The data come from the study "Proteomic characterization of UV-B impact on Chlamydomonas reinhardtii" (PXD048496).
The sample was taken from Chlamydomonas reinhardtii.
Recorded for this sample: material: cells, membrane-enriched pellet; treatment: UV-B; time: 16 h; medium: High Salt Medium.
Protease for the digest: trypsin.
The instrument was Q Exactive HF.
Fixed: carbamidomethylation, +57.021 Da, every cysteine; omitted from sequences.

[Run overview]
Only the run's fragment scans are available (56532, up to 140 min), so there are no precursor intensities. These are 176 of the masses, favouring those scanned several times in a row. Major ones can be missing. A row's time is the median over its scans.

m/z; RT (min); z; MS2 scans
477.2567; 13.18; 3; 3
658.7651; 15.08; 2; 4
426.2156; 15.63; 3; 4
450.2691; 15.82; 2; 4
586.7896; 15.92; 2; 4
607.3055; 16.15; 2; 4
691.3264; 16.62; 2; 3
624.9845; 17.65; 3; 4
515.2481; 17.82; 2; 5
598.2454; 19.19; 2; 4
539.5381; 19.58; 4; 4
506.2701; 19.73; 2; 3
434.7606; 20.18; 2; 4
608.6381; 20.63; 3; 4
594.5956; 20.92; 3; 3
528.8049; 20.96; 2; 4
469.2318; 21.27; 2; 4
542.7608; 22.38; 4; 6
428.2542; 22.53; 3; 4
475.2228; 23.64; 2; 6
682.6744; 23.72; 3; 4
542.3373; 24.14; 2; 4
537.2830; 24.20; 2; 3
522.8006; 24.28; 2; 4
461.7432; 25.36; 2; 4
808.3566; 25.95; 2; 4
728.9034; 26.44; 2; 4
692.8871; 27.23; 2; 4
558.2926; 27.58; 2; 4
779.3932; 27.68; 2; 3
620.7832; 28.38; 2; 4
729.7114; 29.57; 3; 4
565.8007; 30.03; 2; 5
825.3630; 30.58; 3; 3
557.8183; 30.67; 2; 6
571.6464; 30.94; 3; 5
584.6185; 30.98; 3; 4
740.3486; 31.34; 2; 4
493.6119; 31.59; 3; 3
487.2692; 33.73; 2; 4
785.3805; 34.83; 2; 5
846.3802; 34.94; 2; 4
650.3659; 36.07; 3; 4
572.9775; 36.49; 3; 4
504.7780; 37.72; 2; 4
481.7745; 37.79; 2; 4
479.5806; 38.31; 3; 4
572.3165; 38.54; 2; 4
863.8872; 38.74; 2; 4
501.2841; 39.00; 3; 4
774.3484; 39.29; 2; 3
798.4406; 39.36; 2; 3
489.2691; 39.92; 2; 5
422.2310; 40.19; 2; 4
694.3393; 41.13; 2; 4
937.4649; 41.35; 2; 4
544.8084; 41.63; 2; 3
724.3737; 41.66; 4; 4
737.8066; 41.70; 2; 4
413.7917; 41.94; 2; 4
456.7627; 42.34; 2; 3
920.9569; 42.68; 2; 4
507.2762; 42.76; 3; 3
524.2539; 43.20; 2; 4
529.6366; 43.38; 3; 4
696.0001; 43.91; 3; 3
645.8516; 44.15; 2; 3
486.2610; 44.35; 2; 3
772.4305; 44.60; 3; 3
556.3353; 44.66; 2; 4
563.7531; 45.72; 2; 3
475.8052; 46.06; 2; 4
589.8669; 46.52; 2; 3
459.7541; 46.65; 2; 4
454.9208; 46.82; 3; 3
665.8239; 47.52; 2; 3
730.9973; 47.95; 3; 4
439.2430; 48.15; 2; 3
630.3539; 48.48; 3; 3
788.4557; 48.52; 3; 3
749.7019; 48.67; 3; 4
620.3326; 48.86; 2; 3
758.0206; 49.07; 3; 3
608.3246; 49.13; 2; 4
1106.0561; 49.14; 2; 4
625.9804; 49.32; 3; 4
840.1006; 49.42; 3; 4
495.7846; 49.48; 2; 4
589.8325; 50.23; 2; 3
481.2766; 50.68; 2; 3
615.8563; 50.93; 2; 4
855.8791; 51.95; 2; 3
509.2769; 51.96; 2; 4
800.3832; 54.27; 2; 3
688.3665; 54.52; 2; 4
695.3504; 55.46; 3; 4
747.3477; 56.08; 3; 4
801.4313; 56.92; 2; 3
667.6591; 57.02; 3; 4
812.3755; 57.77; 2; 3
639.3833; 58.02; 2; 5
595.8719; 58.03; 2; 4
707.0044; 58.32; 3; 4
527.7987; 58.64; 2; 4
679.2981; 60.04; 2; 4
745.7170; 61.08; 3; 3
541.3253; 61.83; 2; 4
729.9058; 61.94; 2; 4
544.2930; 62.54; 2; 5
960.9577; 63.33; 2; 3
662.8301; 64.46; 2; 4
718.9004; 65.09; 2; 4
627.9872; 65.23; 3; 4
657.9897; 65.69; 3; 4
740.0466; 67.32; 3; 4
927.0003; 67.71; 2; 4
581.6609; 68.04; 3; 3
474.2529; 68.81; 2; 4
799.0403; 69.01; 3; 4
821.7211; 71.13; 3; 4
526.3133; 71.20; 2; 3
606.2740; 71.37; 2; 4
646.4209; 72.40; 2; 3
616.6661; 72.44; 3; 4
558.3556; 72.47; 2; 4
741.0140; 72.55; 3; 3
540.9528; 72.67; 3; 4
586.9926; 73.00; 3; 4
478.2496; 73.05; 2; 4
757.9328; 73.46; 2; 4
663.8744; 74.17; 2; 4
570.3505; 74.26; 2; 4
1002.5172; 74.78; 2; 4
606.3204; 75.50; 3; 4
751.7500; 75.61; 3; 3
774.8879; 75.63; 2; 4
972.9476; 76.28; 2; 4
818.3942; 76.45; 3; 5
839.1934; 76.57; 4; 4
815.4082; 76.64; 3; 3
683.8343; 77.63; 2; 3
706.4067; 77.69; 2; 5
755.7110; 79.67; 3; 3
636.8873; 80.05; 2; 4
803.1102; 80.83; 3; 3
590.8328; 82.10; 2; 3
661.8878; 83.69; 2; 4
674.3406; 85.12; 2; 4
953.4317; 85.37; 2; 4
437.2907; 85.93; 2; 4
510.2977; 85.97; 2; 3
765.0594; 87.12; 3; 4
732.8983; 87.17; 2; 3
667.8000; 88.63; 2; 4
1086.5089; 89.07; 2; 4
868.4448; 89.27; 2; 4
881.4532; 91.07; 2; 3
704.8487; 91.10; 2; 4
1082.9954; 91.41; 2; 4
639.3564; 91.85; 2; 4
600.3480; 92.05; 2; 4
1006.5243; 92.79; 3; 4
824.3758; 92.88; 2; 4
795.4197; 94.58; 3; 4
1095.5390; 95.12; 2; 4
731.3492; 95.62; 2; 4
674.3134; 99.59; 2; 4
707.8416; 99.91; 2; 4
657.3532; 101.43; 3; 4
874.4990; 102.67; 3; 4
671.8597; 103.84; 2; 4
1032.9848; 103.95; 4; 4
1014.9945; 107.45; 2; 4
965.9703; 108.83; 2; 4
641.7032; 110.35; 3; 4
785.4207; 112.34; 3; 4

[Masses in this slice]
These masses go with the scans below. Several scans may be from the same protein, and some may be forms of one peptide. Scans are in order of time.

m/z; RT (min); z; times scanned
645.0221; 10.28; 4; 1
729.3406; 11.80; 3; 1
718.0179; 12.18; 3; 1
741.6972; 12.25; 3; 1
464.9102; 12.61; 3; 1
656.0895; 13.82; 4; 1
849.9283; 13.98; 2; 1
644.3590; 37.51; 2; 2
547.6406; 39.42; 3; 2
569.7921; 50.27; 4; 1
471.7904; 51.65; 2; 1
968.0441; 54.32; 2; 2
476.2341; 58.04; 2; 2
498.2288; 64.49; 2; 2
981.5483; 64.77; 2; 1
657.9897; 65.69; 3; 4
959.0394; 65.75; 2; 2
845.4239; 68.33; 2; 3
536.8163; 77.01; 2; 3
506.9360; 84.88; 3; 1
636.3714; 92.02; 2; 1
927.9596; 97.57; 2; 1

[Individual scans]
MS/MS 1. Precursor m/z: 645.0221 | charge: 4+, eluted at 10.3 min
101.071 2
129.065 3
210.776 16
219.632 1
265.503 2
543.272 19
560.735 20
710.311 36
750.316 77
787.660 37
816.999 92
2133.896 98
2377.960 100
Matched peaks: 710.31 is y14++, 2133.90 is y21, 750.32 is y22+++, 2377.96 is y23, 817.00 is y24+++, 129.07 is b2, 101.07 is a2
Proposed peptide: GAAEDGGREAEDEEGDREGEGASAGR
Certainty: uncertain, 60%
Other possibilities: none

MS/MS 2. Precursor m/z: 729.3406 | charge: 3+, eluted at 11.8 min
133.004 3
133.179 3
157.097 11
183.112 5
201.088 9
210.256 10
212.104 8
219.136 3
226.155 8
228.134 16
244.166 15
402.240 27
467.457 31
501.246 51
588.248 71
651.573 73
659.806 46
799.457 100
Matched peaks: 244.17 is y2, 501.25 is y4, 799.46 is y7, 157.10 is b2, 228.13 is b3, 226.16 is y2-H2O
Proposed peptide: VGAEEDGSGEGDGQVVAKPCPK
Certainty: uncertain, 60%
Other possibilities: none

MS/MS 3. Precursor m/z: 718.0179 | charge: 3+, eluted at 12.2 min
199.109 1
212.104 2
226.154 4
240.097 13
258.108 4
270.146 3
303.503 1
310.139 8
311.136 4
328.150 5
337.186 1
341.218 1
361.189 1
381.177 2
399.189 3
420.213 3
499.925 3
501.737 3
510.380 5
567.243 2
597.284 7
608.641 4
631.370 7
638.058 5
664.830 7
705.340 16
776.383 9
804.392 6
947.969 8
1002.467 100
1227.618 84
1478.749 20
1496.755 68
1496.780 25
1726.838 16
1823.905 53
Matched peaks: 420.21 is y4, 705.34 is y7, 776.38 is y8, 1002.47 is y10, 501.74 is y10++, 1227.62 is y12, 664.83 is y13++, 1496.76 is y15, 1726.84 is y17, 1823.91 is y18, 608.64 is y18+++, 947.97 is y19++, 258.11 is b2, 1478.75 is y15-H2O, 804.39 is y16-H2O++, 240.10 is b2-H2O, 311.14 is b3-H2O, 199.11 is int PT, 226.15 is int PK, 270.15 is int APT, 310.14 is int PTE-H2O, 328.15 is int PTE, 399.19 is int APTE, 597.28 is int PTEPAT
Proposed peptide: EQAPTEPATPKPEAPSTSGEK
Certainty: secure, 99%
Other possibilities: none

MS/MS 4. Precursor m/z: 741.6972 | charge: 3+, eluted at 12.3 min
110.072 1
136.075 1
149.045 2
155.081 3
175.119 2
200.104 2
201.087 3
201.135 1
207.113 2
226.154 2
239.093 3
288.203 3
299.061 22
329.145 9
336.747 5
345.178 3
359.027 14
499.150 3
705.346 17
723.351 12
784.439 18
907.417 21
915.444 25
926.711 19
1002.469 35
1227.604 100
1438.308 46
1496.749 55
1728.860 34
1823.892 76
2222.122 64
Against scan 3, this peptide measures about 71.04 Da heavier. Shared peaks include scan 3's y7, y10, y12, y15 and y18. Moved by the same mass: that scan's b2 to 329.15 (b3 here).
Matched peaks: 705.35 is y7, 1002.47 is y10, 1227.60 is y12, 1496.75 is y15, 1823.89 is y18, 201.09 is b2, 329.15 is b3, 200.10 is int QA, 226.15 is int PK
Proposed peptide: AEQAPTEPATPKPEAPSTSGEK
Certainty: probable, 90%
Other possibilities: none

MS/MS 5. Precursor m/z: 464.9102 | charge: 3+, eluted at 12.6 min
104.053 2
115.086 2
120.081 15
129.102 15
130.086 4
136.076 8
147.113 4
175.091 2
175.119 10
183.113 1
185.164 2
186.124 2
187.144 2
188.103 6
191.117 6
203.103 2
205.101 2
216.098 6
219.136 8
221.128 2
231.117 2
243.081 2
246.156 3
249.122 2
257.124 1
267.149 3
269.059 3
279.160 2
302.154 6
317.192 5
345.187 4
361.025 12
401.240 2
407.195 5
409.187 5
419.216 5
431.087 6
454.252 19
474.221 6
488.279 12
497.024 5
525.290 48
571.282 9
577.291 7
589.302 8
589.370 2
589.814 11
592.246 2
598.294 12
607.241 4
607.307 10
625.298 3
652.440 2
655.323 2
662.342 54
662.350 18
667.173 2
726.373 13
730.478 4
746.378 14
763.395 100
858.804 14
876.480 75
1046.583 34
Matched peaks: 175.12 is y1, 246.16 is y2, 317.19 is y3, 454.25 is y4, 525.29 is y5, 662.35 is y6, 763.40 is y7, 876.48 is y8, 488.28 is y9++, 1046.58 is y10, 216.10 is b2, 746.38 is y7-NH3, 188.10 is a2, 302.15 is int MAV, 104.05 is immonium M
Proposed peptide: NTMAVLTHAHAAR
Certainty: secure, 99%
Other possibilities: none

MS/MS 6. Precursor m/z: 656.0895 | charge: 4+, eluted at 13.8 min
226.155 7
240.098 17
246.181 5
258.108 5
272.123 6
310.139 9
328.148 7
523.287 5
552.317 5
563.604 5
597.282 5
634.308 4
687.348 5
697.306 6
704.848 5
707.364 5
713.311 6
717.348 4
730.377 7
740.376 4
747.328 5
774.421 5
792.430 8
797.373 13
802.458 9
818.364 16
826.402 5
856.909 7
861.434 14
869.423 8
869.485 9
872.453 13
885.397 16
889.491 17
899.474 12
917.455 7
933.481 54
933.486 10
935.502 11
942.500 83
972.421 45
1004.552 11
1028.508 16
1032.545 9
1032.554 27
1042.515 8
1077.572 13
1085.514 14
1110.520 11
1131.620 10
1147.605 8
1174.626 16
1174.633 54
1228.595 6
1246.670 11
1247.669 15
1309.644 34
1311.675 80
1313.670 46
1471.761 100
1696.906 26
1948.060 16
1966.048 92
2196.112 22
Against scan 3, this peptide measures about 469.30 Da heavier. Recurring here: scan 3's b2. Moved by the same mass, divided by the ion's charge: that scan's y4 to 889.49 (y8 here), y7 to 1174.63 (y11 here), y10 to 1471.76 (y14 here), y12 to 1696.91 (y16 here), y13++ to 899.47 (y17++ here).
Matched peaks: 246.18 is y2, 802.46 is y7, 889.49 is y8, 1077.57 is y10, 1174.63 is y11, 1471.76 is y14, 1696.91 is y16, 899.47 is y17++, 1966.05 is y19, 2196.11 is y21, 1246.67 is y24++, 258.11 is b2, 1948.06 is y19-H2O, 240.10 is b2-H2O, 310.14 is int PTE-H2O, 328.15 is int PTE, 523.29 is int PKPEA, 597.28 is int PTEPAT
Proposed peptide: EQAPTEPATPKPEAPSTSGEKIEVK
Certainty: secure, 99%
Other possibilities: none

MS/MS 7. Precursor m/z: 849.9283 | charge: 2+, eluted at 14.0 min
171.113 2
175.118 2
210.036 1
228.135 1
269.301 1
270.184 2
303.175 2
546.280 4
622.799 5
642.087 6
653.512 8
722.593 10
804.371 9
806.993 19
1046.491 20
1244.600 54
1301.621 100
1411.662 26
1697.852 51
Matched peaks: 175.12 is y1, 303.18 is y3, 546.28 is y5, 804.37 is y7, 1046.49 is y10, 1244.60 is y12, 622.80 is y12++, 1301.62 is y13, 171.11 is b2, 270.18 is b3, 1411.66 is y14-H2O, 228.14 is int VQ
Proposed peptide: VAVQGPTGGKEEGWGAR
Certainty: secure, 99%
Other possibilities: none

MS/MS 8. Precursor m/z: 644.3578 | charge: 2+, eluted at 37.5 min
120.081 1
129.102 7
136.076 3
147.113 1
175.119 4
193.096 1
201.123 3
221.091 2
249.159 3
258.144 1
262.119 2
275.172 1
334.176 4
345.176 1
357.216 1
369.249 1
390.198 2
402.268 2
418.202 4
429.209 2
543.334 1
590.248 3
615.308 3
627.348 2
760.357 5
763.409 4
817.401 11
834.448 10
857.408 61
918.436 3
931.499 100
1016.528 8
Matched peaks: 175.12 is y1, 763.41 is y6, 834.45 is y7, 931.50 is y8, 357.22 is b3, 201.12 is a2, 262.12 is int NF, 120.08 is immonium F
Proposed peptide: DIKPANFLVDR
Certainty: probable, 90%
Other possibilities: none

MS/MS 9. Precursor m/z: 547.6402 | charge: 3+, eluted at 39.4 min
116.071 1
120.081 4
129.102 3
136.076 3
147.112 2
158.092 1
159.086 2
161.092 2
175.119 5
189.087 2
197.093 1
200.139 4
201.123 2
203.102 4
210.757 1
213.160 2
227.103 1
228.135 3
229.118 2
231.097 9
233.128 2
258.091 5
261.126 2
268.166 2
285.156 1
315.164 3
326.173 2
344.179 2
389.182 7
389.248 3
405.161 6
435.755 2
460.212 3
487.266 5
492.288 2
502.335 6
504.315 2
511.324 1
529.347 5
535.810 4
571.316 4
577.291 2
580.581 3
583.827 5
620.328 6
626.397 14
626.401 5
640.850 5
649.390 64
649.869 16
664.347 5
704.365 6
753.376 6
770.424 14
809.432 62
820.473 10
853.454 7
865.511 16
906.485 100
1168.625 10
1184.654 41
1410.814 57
Matched peaks: 175.12 is y1, 487.27 is y5, 435.76 is y8++, 492.29 is y9++, 535.81 is y10++, 1184.65 is y11, 1410.81 is y13, 770.42 is y14++, 231.10 is b2, 344.18 is b3, 571.32 is b5, 158.09 is y1-NH3, 853.45 is y8-NH3, 583.83 is y11-H2O++, 640.85 is y12-NH3++, 326.17 is b3-H2O, 203.10 is a2, 315.16 is int INS
Proposed peptide: TELINSLLNRPAGSR
Certainty: secure, 99%
Other possibilities: none

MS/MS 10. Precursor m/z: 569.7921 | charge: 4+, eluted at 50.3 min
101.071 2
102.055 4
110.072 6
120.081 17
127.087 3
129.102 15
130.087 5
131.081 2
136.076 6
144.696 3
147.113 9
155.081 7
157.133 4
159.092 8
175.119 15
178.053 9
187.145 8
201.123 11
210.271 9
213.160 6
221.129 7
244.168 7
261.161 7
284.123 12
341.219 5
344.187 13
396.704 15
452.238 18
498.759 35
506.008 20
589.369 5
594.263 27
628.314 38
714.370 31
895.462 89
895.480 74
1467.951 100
Matched peaks: 175.12 is y1, 628.31 is y6, 895.48 is y9, 498.76 is y10++, 594.26 is b6, 110.07 is immonium H, 120.08 is immonium F
Proposed peptide: GDHNGIPLTFIDTPGLHASASR
Certainty: uncertain, 60%
Other possibilities: none

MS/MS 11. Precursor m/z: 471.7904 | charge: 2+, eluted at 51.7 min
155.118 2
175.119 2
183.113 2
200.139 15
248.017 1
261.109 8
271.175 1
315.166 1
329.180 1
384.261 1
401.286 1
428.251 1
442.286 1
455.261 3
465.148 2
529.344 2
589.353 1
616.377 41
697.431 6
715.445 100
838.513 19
Matched peaks: 175.12 is y1, 401.29 is y3, 529.34 is y4, 616.38 is y5, 715.45 is y6, 271.18 is y2-NH3, 384.26 is y3-NH3, 697.43 is y6-H2O, 200.14 is a2, 315.17 is int VSQ, 329.18 is int SQL, 428.25 is int IVSQ
Proposed peptide: NIVSQLLR
Certainty: secure, 99%
Other possibilities: none

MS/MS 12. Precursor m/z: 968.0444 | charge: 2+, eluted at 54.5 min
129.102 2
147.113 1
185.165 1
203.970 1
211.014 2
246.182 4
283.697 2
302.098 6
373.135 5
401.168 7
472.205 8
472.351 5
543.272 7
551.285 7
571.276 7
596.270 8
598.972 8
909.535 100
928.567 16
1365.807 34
Matched peaks: 147.11 is y1, 246.18 is y2, 472.35 is y4, 909.54 is y9, 373.14 is b4, 472.21 is b5, 571.28 is b6, 129.10 is y1-H2O, 302.10 is int N[Deamidated]GE, 401.17 is int N[Deamidated]GEV, 551.29 is int PAGPDL
Proposed peptide: AN[Deamidated]GEVVVDKIPAGPDLIVK
Certainty: probable, 85%
Other possibilities: none

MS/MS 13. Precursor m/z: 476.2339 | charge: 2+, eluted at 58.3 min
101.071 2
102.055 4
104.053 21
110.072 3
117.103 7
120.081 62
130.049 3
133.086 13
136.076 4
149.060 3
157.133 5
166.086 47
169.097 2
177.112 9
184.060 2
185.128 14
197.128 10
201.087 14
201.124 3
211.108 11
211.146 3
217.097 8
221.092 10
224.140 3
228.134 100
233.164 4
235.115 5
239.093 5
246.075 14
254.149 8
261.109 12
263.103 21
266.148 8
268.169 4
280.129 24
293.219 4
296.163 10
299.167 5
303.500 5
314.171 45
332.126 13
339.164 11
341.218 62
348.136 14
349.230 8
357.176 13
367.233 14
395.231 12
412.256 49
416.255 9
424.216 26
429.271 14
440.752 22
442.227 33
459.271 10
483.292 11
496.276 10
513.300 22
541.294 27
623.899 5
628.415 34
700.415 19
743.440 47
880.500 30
Matched peaks: 166.09 is y1, 280.13 is y2, 228.13 is b2, 341.22 is b3, 412.26 is b4, 541.29 is b5, 263.10 is y2-NH3, 211.11 is b2-NH3, 395.23 is b4-NH3, 513.30 is a5, 157.13 is int LA-CO, 185.13 is int LA, 201.09 is int AE, 296.16 is int LAE-H2O, 314.17 is int LAE, 332.13 is int AEM, 442.23 is int QLAE, 101.07 is immonium Q, 102.06 is immonium E, 104.05 is immonium M, 120.08 is immonium F
Proposed peptide: VQLAEMNF
Certainty: secure, 99%
Other possibilities: none

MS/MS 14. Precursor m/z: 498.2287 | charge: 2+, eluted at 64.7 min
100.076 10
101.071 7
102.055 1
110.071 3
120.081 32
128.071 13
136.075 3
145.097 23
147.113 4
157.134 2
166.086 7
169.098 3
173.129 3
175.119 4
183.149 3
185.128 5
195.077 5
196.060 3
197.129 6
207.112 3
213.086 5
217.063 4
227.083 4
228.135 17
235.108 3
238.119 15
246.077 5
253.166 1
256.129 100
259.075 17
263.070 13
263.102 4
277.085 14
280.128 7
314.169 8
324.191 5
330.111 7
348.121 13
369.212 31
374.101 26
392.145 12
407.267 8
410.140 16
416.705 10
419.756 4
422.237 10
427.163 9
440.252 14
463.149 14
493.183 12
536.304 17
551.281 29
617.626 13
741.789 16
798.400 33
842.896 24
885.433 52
Matched peaks: 166.09 is y1, 280.13 is y2, 427.16 is y3, 128.07 is b1, 256.13 is b2, 369.21 is b3, 440.25 is b4, 263.10 is y2-NH3, 410.14 is y3-NH3, 238.12 is b2-H2O, 422.24 is b4-H2O, 551.28 is b5-H2O, 100.08 is a1, 228.14 is a2, 157.13 is int LA-CO, 185.13 is int LA, 259.08 is int EM[Oxidation]-H2O, 277.09 is int EM[Oxidation], 314.17 is int LAE, 330.11 is int AEM[Oxidation]-H2O, 348.12 is int AEM[Oxidation], 101.07 is immonium Q, 102.06 is immonium E, 120.08 is immonium F
Proposed peptide: [Formyl]-VQLAEM[Oxidation]NF
Certainty: probable, 85%
Other possibilities: none

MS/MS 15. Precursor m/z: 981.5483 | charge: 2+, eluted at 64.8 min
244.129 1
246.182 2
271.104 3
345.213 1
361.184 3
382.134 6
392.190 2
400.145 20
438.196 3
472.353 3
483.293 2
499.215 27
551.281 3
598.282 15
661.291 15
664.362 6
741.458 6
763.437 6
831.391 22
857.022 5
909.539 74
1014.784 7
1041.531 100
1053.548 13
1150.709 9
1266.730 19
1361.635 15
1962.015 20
Compared with scan 12, this peptide measures about 27.01 Da heavier. Recurring here: scan 12's y2, y4 and y9. Moved by the same mass: that scan's b4 to 400.15, b5 to 499.22, b6 to 598.28.
Matched peaks: 246.18 is y2, 472.35 is y4, 741.46 is y7, 909.54 is y9, 1150.71 is y11, 271.10 is b3, 400.15 is b4, 499.22 is b5, 598.28 is b6, 1053.55 is b10, 382.13 is b4-H2O, 244.13 is int DK, 438.20 is int PAGPD, 551.28 is int PAGPDL
Proposed peptide: [Formyl]-ANGEVVVDKIPAGPDLIVK
Certainty: probable, 85%
Other possibilities: none

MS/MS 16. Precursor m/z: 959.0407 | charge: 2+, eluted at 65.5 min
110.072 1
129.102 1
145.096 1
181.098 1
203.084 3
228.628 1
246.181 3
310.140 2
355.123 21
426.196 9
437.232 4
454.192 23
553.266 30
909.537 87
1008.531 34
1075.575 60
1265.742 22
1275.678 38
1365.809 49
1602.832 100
Matched peaks: 246.18 is y2, 909.54 is y9, 1265.74 is y12, 355.12 is b4, 454.19 is b5, 553.27 is b6, 1008.53 is b10, 129.10 is y1-H2O, 426.20 is a5
Proposed peptide: AN[Ammonia-loss]GEVVVDKIPAGPDLIVK
Certainty: outside chance, 35%
Other possibilities: none

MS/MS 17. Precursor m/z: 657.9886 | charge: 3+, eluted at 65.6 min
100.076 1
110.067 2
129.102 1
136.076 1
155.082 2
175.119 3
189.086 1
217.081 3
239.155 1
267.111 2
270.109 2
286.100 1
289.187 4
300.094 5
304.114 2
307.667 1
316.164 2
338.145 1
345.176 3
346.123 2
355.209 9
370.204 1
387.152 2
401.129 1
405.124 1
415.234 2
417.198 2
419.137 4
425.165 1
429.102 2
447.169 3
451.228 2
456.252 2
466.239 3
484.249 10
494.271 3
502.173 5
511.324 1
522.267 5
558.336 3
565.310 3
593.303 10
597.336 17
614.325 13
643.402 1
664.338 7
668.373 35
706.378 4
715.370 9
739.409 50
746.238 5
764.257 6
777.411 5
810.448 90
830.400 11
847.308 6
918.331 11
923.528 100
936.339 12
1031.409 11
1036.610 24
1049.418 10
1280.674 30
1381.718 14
Matched peaks: 355.21 is y3, 484.25 is y4, 597.34 is y5, 668.37 is y6, 739.41 is y7, 370.20 is y7++, 810.45 is y8, 923.53 is y9, 1036.61 is y10, 1280.67 is y12, 1381.72 is y13, 936.34 is b9, 1049.42 is b10, 129.10 is y1-H2O, 466.24 is y4-H2O, 155.08 is b2-H2O, 270.11 is b3-H2O, 918.33 is b9-H2O, 1031.41 is b10-H2O, 189.09 is int TD-CO, 217.08 is int TD, 286.10 is int TDS-H2O, 304.11 is int TDS, 338.15 is int EHA, 346.12 is int TDE, 419.14 is int TDSD, 447.17 is int TTDE, 451.23 is int AIEH
Proposed peptide: ATDSDTTDEILAAAIEHAK
Certainty: secure, 99%
Other possibilities: none

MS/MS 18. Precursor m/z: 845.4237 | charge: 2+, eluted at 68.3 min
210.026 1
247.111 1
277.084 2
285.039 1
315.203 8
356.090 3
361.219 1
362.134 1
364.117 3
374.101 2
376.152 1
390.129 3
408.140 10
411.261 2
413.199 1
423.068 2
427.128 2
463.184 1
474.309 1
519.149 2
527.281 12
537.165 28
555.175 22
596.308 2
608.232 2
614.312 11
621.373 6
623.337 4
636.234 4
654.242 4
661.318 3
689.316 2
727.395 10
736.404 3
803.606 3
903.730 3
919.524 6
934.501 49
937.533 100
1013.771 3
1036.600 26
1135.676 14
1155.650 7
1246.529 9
Matched peaks: 315.20 is y3, 527.28 is y5, 614.31 is y6, 727.40 is y7, 937.53 is y9, 1036.60 is y10, 1135.68 is y11, 408.14 is b3, 555.18 is b4, 654.24 is b5, 413.20 is y4-NH3, 596.31 is y6-H2O, 919.52 is y9-H2O, 390.13 is b3-H2O, 537.17 is b4-H2O, 636.23 is b5-H2O, 689.32 is b6-CH4SO, 247.11 is int M[Oxidation]V, 277.08 is int EM[Oxidation], 364.12 is int SEM[Oxidation], 376.15 is int EM[Oxidation]V, 411.26 is int PILS, 463.18 is int SEM[Oxidation]V, 623.34 is int PILSPD
Proposed peptide: [Formyl]-YSEM[Oxidation]VVPILSPDPAK
Certainty: probable, 85%
Other possibilities: none

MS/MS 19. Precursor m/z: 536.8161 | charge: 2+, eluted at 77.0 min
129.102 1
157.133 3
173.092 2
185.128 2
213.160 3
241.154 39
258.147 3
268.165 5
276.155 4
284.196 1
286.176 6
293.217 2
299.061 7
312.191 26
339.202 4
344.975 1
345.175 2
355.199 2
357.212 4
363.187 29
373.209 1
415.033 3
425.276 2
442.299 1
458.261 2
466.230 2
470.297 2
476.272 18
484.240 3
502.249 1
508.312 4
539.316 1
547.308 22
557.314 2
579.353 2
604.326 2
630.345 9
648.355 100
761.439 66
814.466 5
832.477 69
Matched peaks: 276.16 is y2, 363.19 is y3, 476.27 is y4, 547.31 is y5, 648.36 is y6, 761.44 is y7, 832.48 is y8, 241.15 is b2, 312.19 is b3, 425.28 is b4, 129.10 is y1-H2O, 258.15 is y2-H2O, 345.18 is y3-H2O, 458.26 is y4-H2O, 630.35 is y6-H2O, 814.47 is y8-H2O, 508.31 is b5-H2O, 579.35 is b6-H2O, 213.16 is a2, 284.20 is a3, 157.13 is int AI-CO, 173.09 is int TA, 185.13 is int AI, 268.17 is int AIT-H2O, 286.18 is int AIT, 357.21 is int AITA, 373.21 is int TALS
Proposed peptide: [Formyl]-IVAITALSEK
Certainty: favoured, 80%
Other possibilities: none

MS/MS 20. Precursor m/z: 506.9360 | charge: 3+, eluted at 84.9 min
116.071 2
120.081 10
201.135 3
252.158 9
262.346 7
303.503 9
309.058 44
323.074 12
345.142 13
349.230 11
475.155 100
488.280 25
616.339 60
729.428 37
Matched peaks: 488.28 is y4, 616.34 is y5, 729.43 is y6, 345.14 is b3, 120.08 is immonium F
Proposed peptide: TDQVAQFLQAIER
Certainty: probable, 90%
Other possibilities: none

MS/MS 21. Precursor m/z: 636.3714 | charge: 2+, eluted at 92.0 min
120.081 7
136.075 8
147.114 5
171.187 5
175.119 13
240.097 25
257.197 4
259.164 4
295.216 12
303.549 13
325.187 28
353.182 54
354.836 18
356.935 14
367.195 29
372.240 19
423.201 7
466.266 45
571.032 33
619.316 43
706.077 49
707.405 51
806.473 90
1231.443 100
Matched peaks: 147.11 is y1, 367.20 is y3, 707.41 is y6, 240.10 is b2, 353.18 is b3, 466.27 is b4, 806.47 is b7, 325.19 is a3, 136.08 is immonium Y
Proposed peptide: [Gln->pyro-Glu]-QQLLVQLVGYK
Certainty: secure, 99%
Other possibilities: none

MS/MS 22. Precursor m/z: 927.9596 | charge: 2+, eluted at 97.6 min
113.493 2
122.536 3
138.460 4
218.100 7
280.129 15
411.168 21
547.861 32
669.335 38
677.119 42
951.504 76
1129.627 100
Matched peaks: 1129.63 is y11, 280.13 is b3, 411.17 is b4
Proposed peptide: [Gln->pyro-Glu]-QAPMPMSPLESLASSAVR
Certainty: uncertain, 60%
Other possibilities: none

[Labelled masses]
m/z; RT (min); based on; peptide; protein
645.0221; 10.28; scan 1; GAAEDGGREAEDEEGDREGEGASAGR (uncertain); Uncharacterized protein (A0A2K3D9Y3), if the peptide is right
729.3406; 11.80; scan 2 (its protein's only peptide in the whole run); VGAEEDGSGEGDGQVVAKPCPK (uncertain); Hydroxyproline O-arabinosyltransferase-like domain-containing protein (A8JB80), if the peptide is right (rests on one peptide)
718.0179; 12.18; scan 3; EQAPTEPATPKPEAPSTSGEK; Uncharacterized protein (A0A2K3D376)
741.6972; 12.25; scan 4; AEQAPTEPATPKPEAPSTSGEK; Uncharacterized protein (A0A2K3D376)
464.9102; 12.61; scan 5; NTMAVLTHAHAAR; AIG1-type G domain-containing protein (A0A2K3CR90)
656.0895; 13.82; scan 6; EQAPTEPATPKPEAPSTSGEKIEVK; Uncharacterized protein (A0A2K3D376)
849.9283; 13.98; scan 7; VAVQGPTGGKEEGWGAR; AIG1-type G domain-containing protein (A0A2K3CR90)
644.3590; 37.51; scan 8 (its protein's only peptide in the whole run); DIKPANFLVDR; Protein kinase domain-containing protein (A0A2K3DIA9) (rests on one peptide)
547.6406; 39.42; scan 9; TELINSLLNRPAGSR; AIG1-type G domain-containing protein (A0A2K3CR90)
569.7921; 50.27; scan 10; GDHNGIPLTFIDTPGLHASASR (uncertain); AIG1-type G domain-containing protein (A0A2K3CR90), if the peptide is right
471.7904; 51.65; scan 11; NIVSQLLR; AIG1-type G domain-containing protein (A0A2K3CR90)
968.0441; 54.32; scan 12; AN[Deamidated]GEVVVDKIPAGPDLIVK; petA
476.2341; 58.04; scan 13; VQLAEMNF; petA
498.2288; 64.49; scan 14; [Formyl]-VQLAEM[Oxidation]NF; petA
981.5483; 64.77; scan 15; [Formyl]-ANGEVVVDKIPAGPDLIVK; petA
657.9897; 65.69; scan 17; ATDSDTTDEILAAAIEHAK; Pyruvate kinase (A8IVR6)
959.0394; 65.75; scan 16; AN[Ammonia-loss]GEVVVDKIPAGPDLIVK (only a guess); petA, if the peptide is right
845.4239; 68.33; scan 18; [Formyl]-YSEM[Oxidation]VVPILSPDPAK; petA
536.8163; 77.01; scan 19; [Formyl]-IVAITALSEK (uncertain); petA, if the peptide is right
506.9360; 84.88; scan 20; TDQVAQFLQAIER; AIG1-type G domain-containing protein (A0A2K3CR90)
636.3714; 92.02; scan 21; [Gln->pyro-Glu]-QQLLVQLVGYK; AIG1-type G domain-containing protein (A0A2K3CR90)
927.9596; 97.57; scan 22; [Gln->pyro-Glu]-QAPMPMSPLESLASSAVR (uncertain); Pyruvate kinase (A8IVR6), if the peptide is right

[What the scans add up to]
- Scans 3, 4 and 6: 3 peptides of Uncharacterized protein (CHLRE_12g501550v5, A0A2K3D376). These scans cover residues 34-59 of its 113 residues.
- Scans 5, 7, 9, 11, 20 and 21: 6 peptides of AIG1-type G domain-containing protein (CHLRE_17g734300v5, A0A2K3CR90). These scans cover residues 223-235, 293-307, 400-412, 428-435, 477-487 and 815-831 of its 967 residues. Scan 10 may belong here too.
- Scans 12, 13, 14, 15 and 18: 3 peptides of Cytochrome f (petA, P23577). These scans cover residues 154-168, 230-248 and 310-317 of its 317 residues. Scans 16 and 19 may belong here too.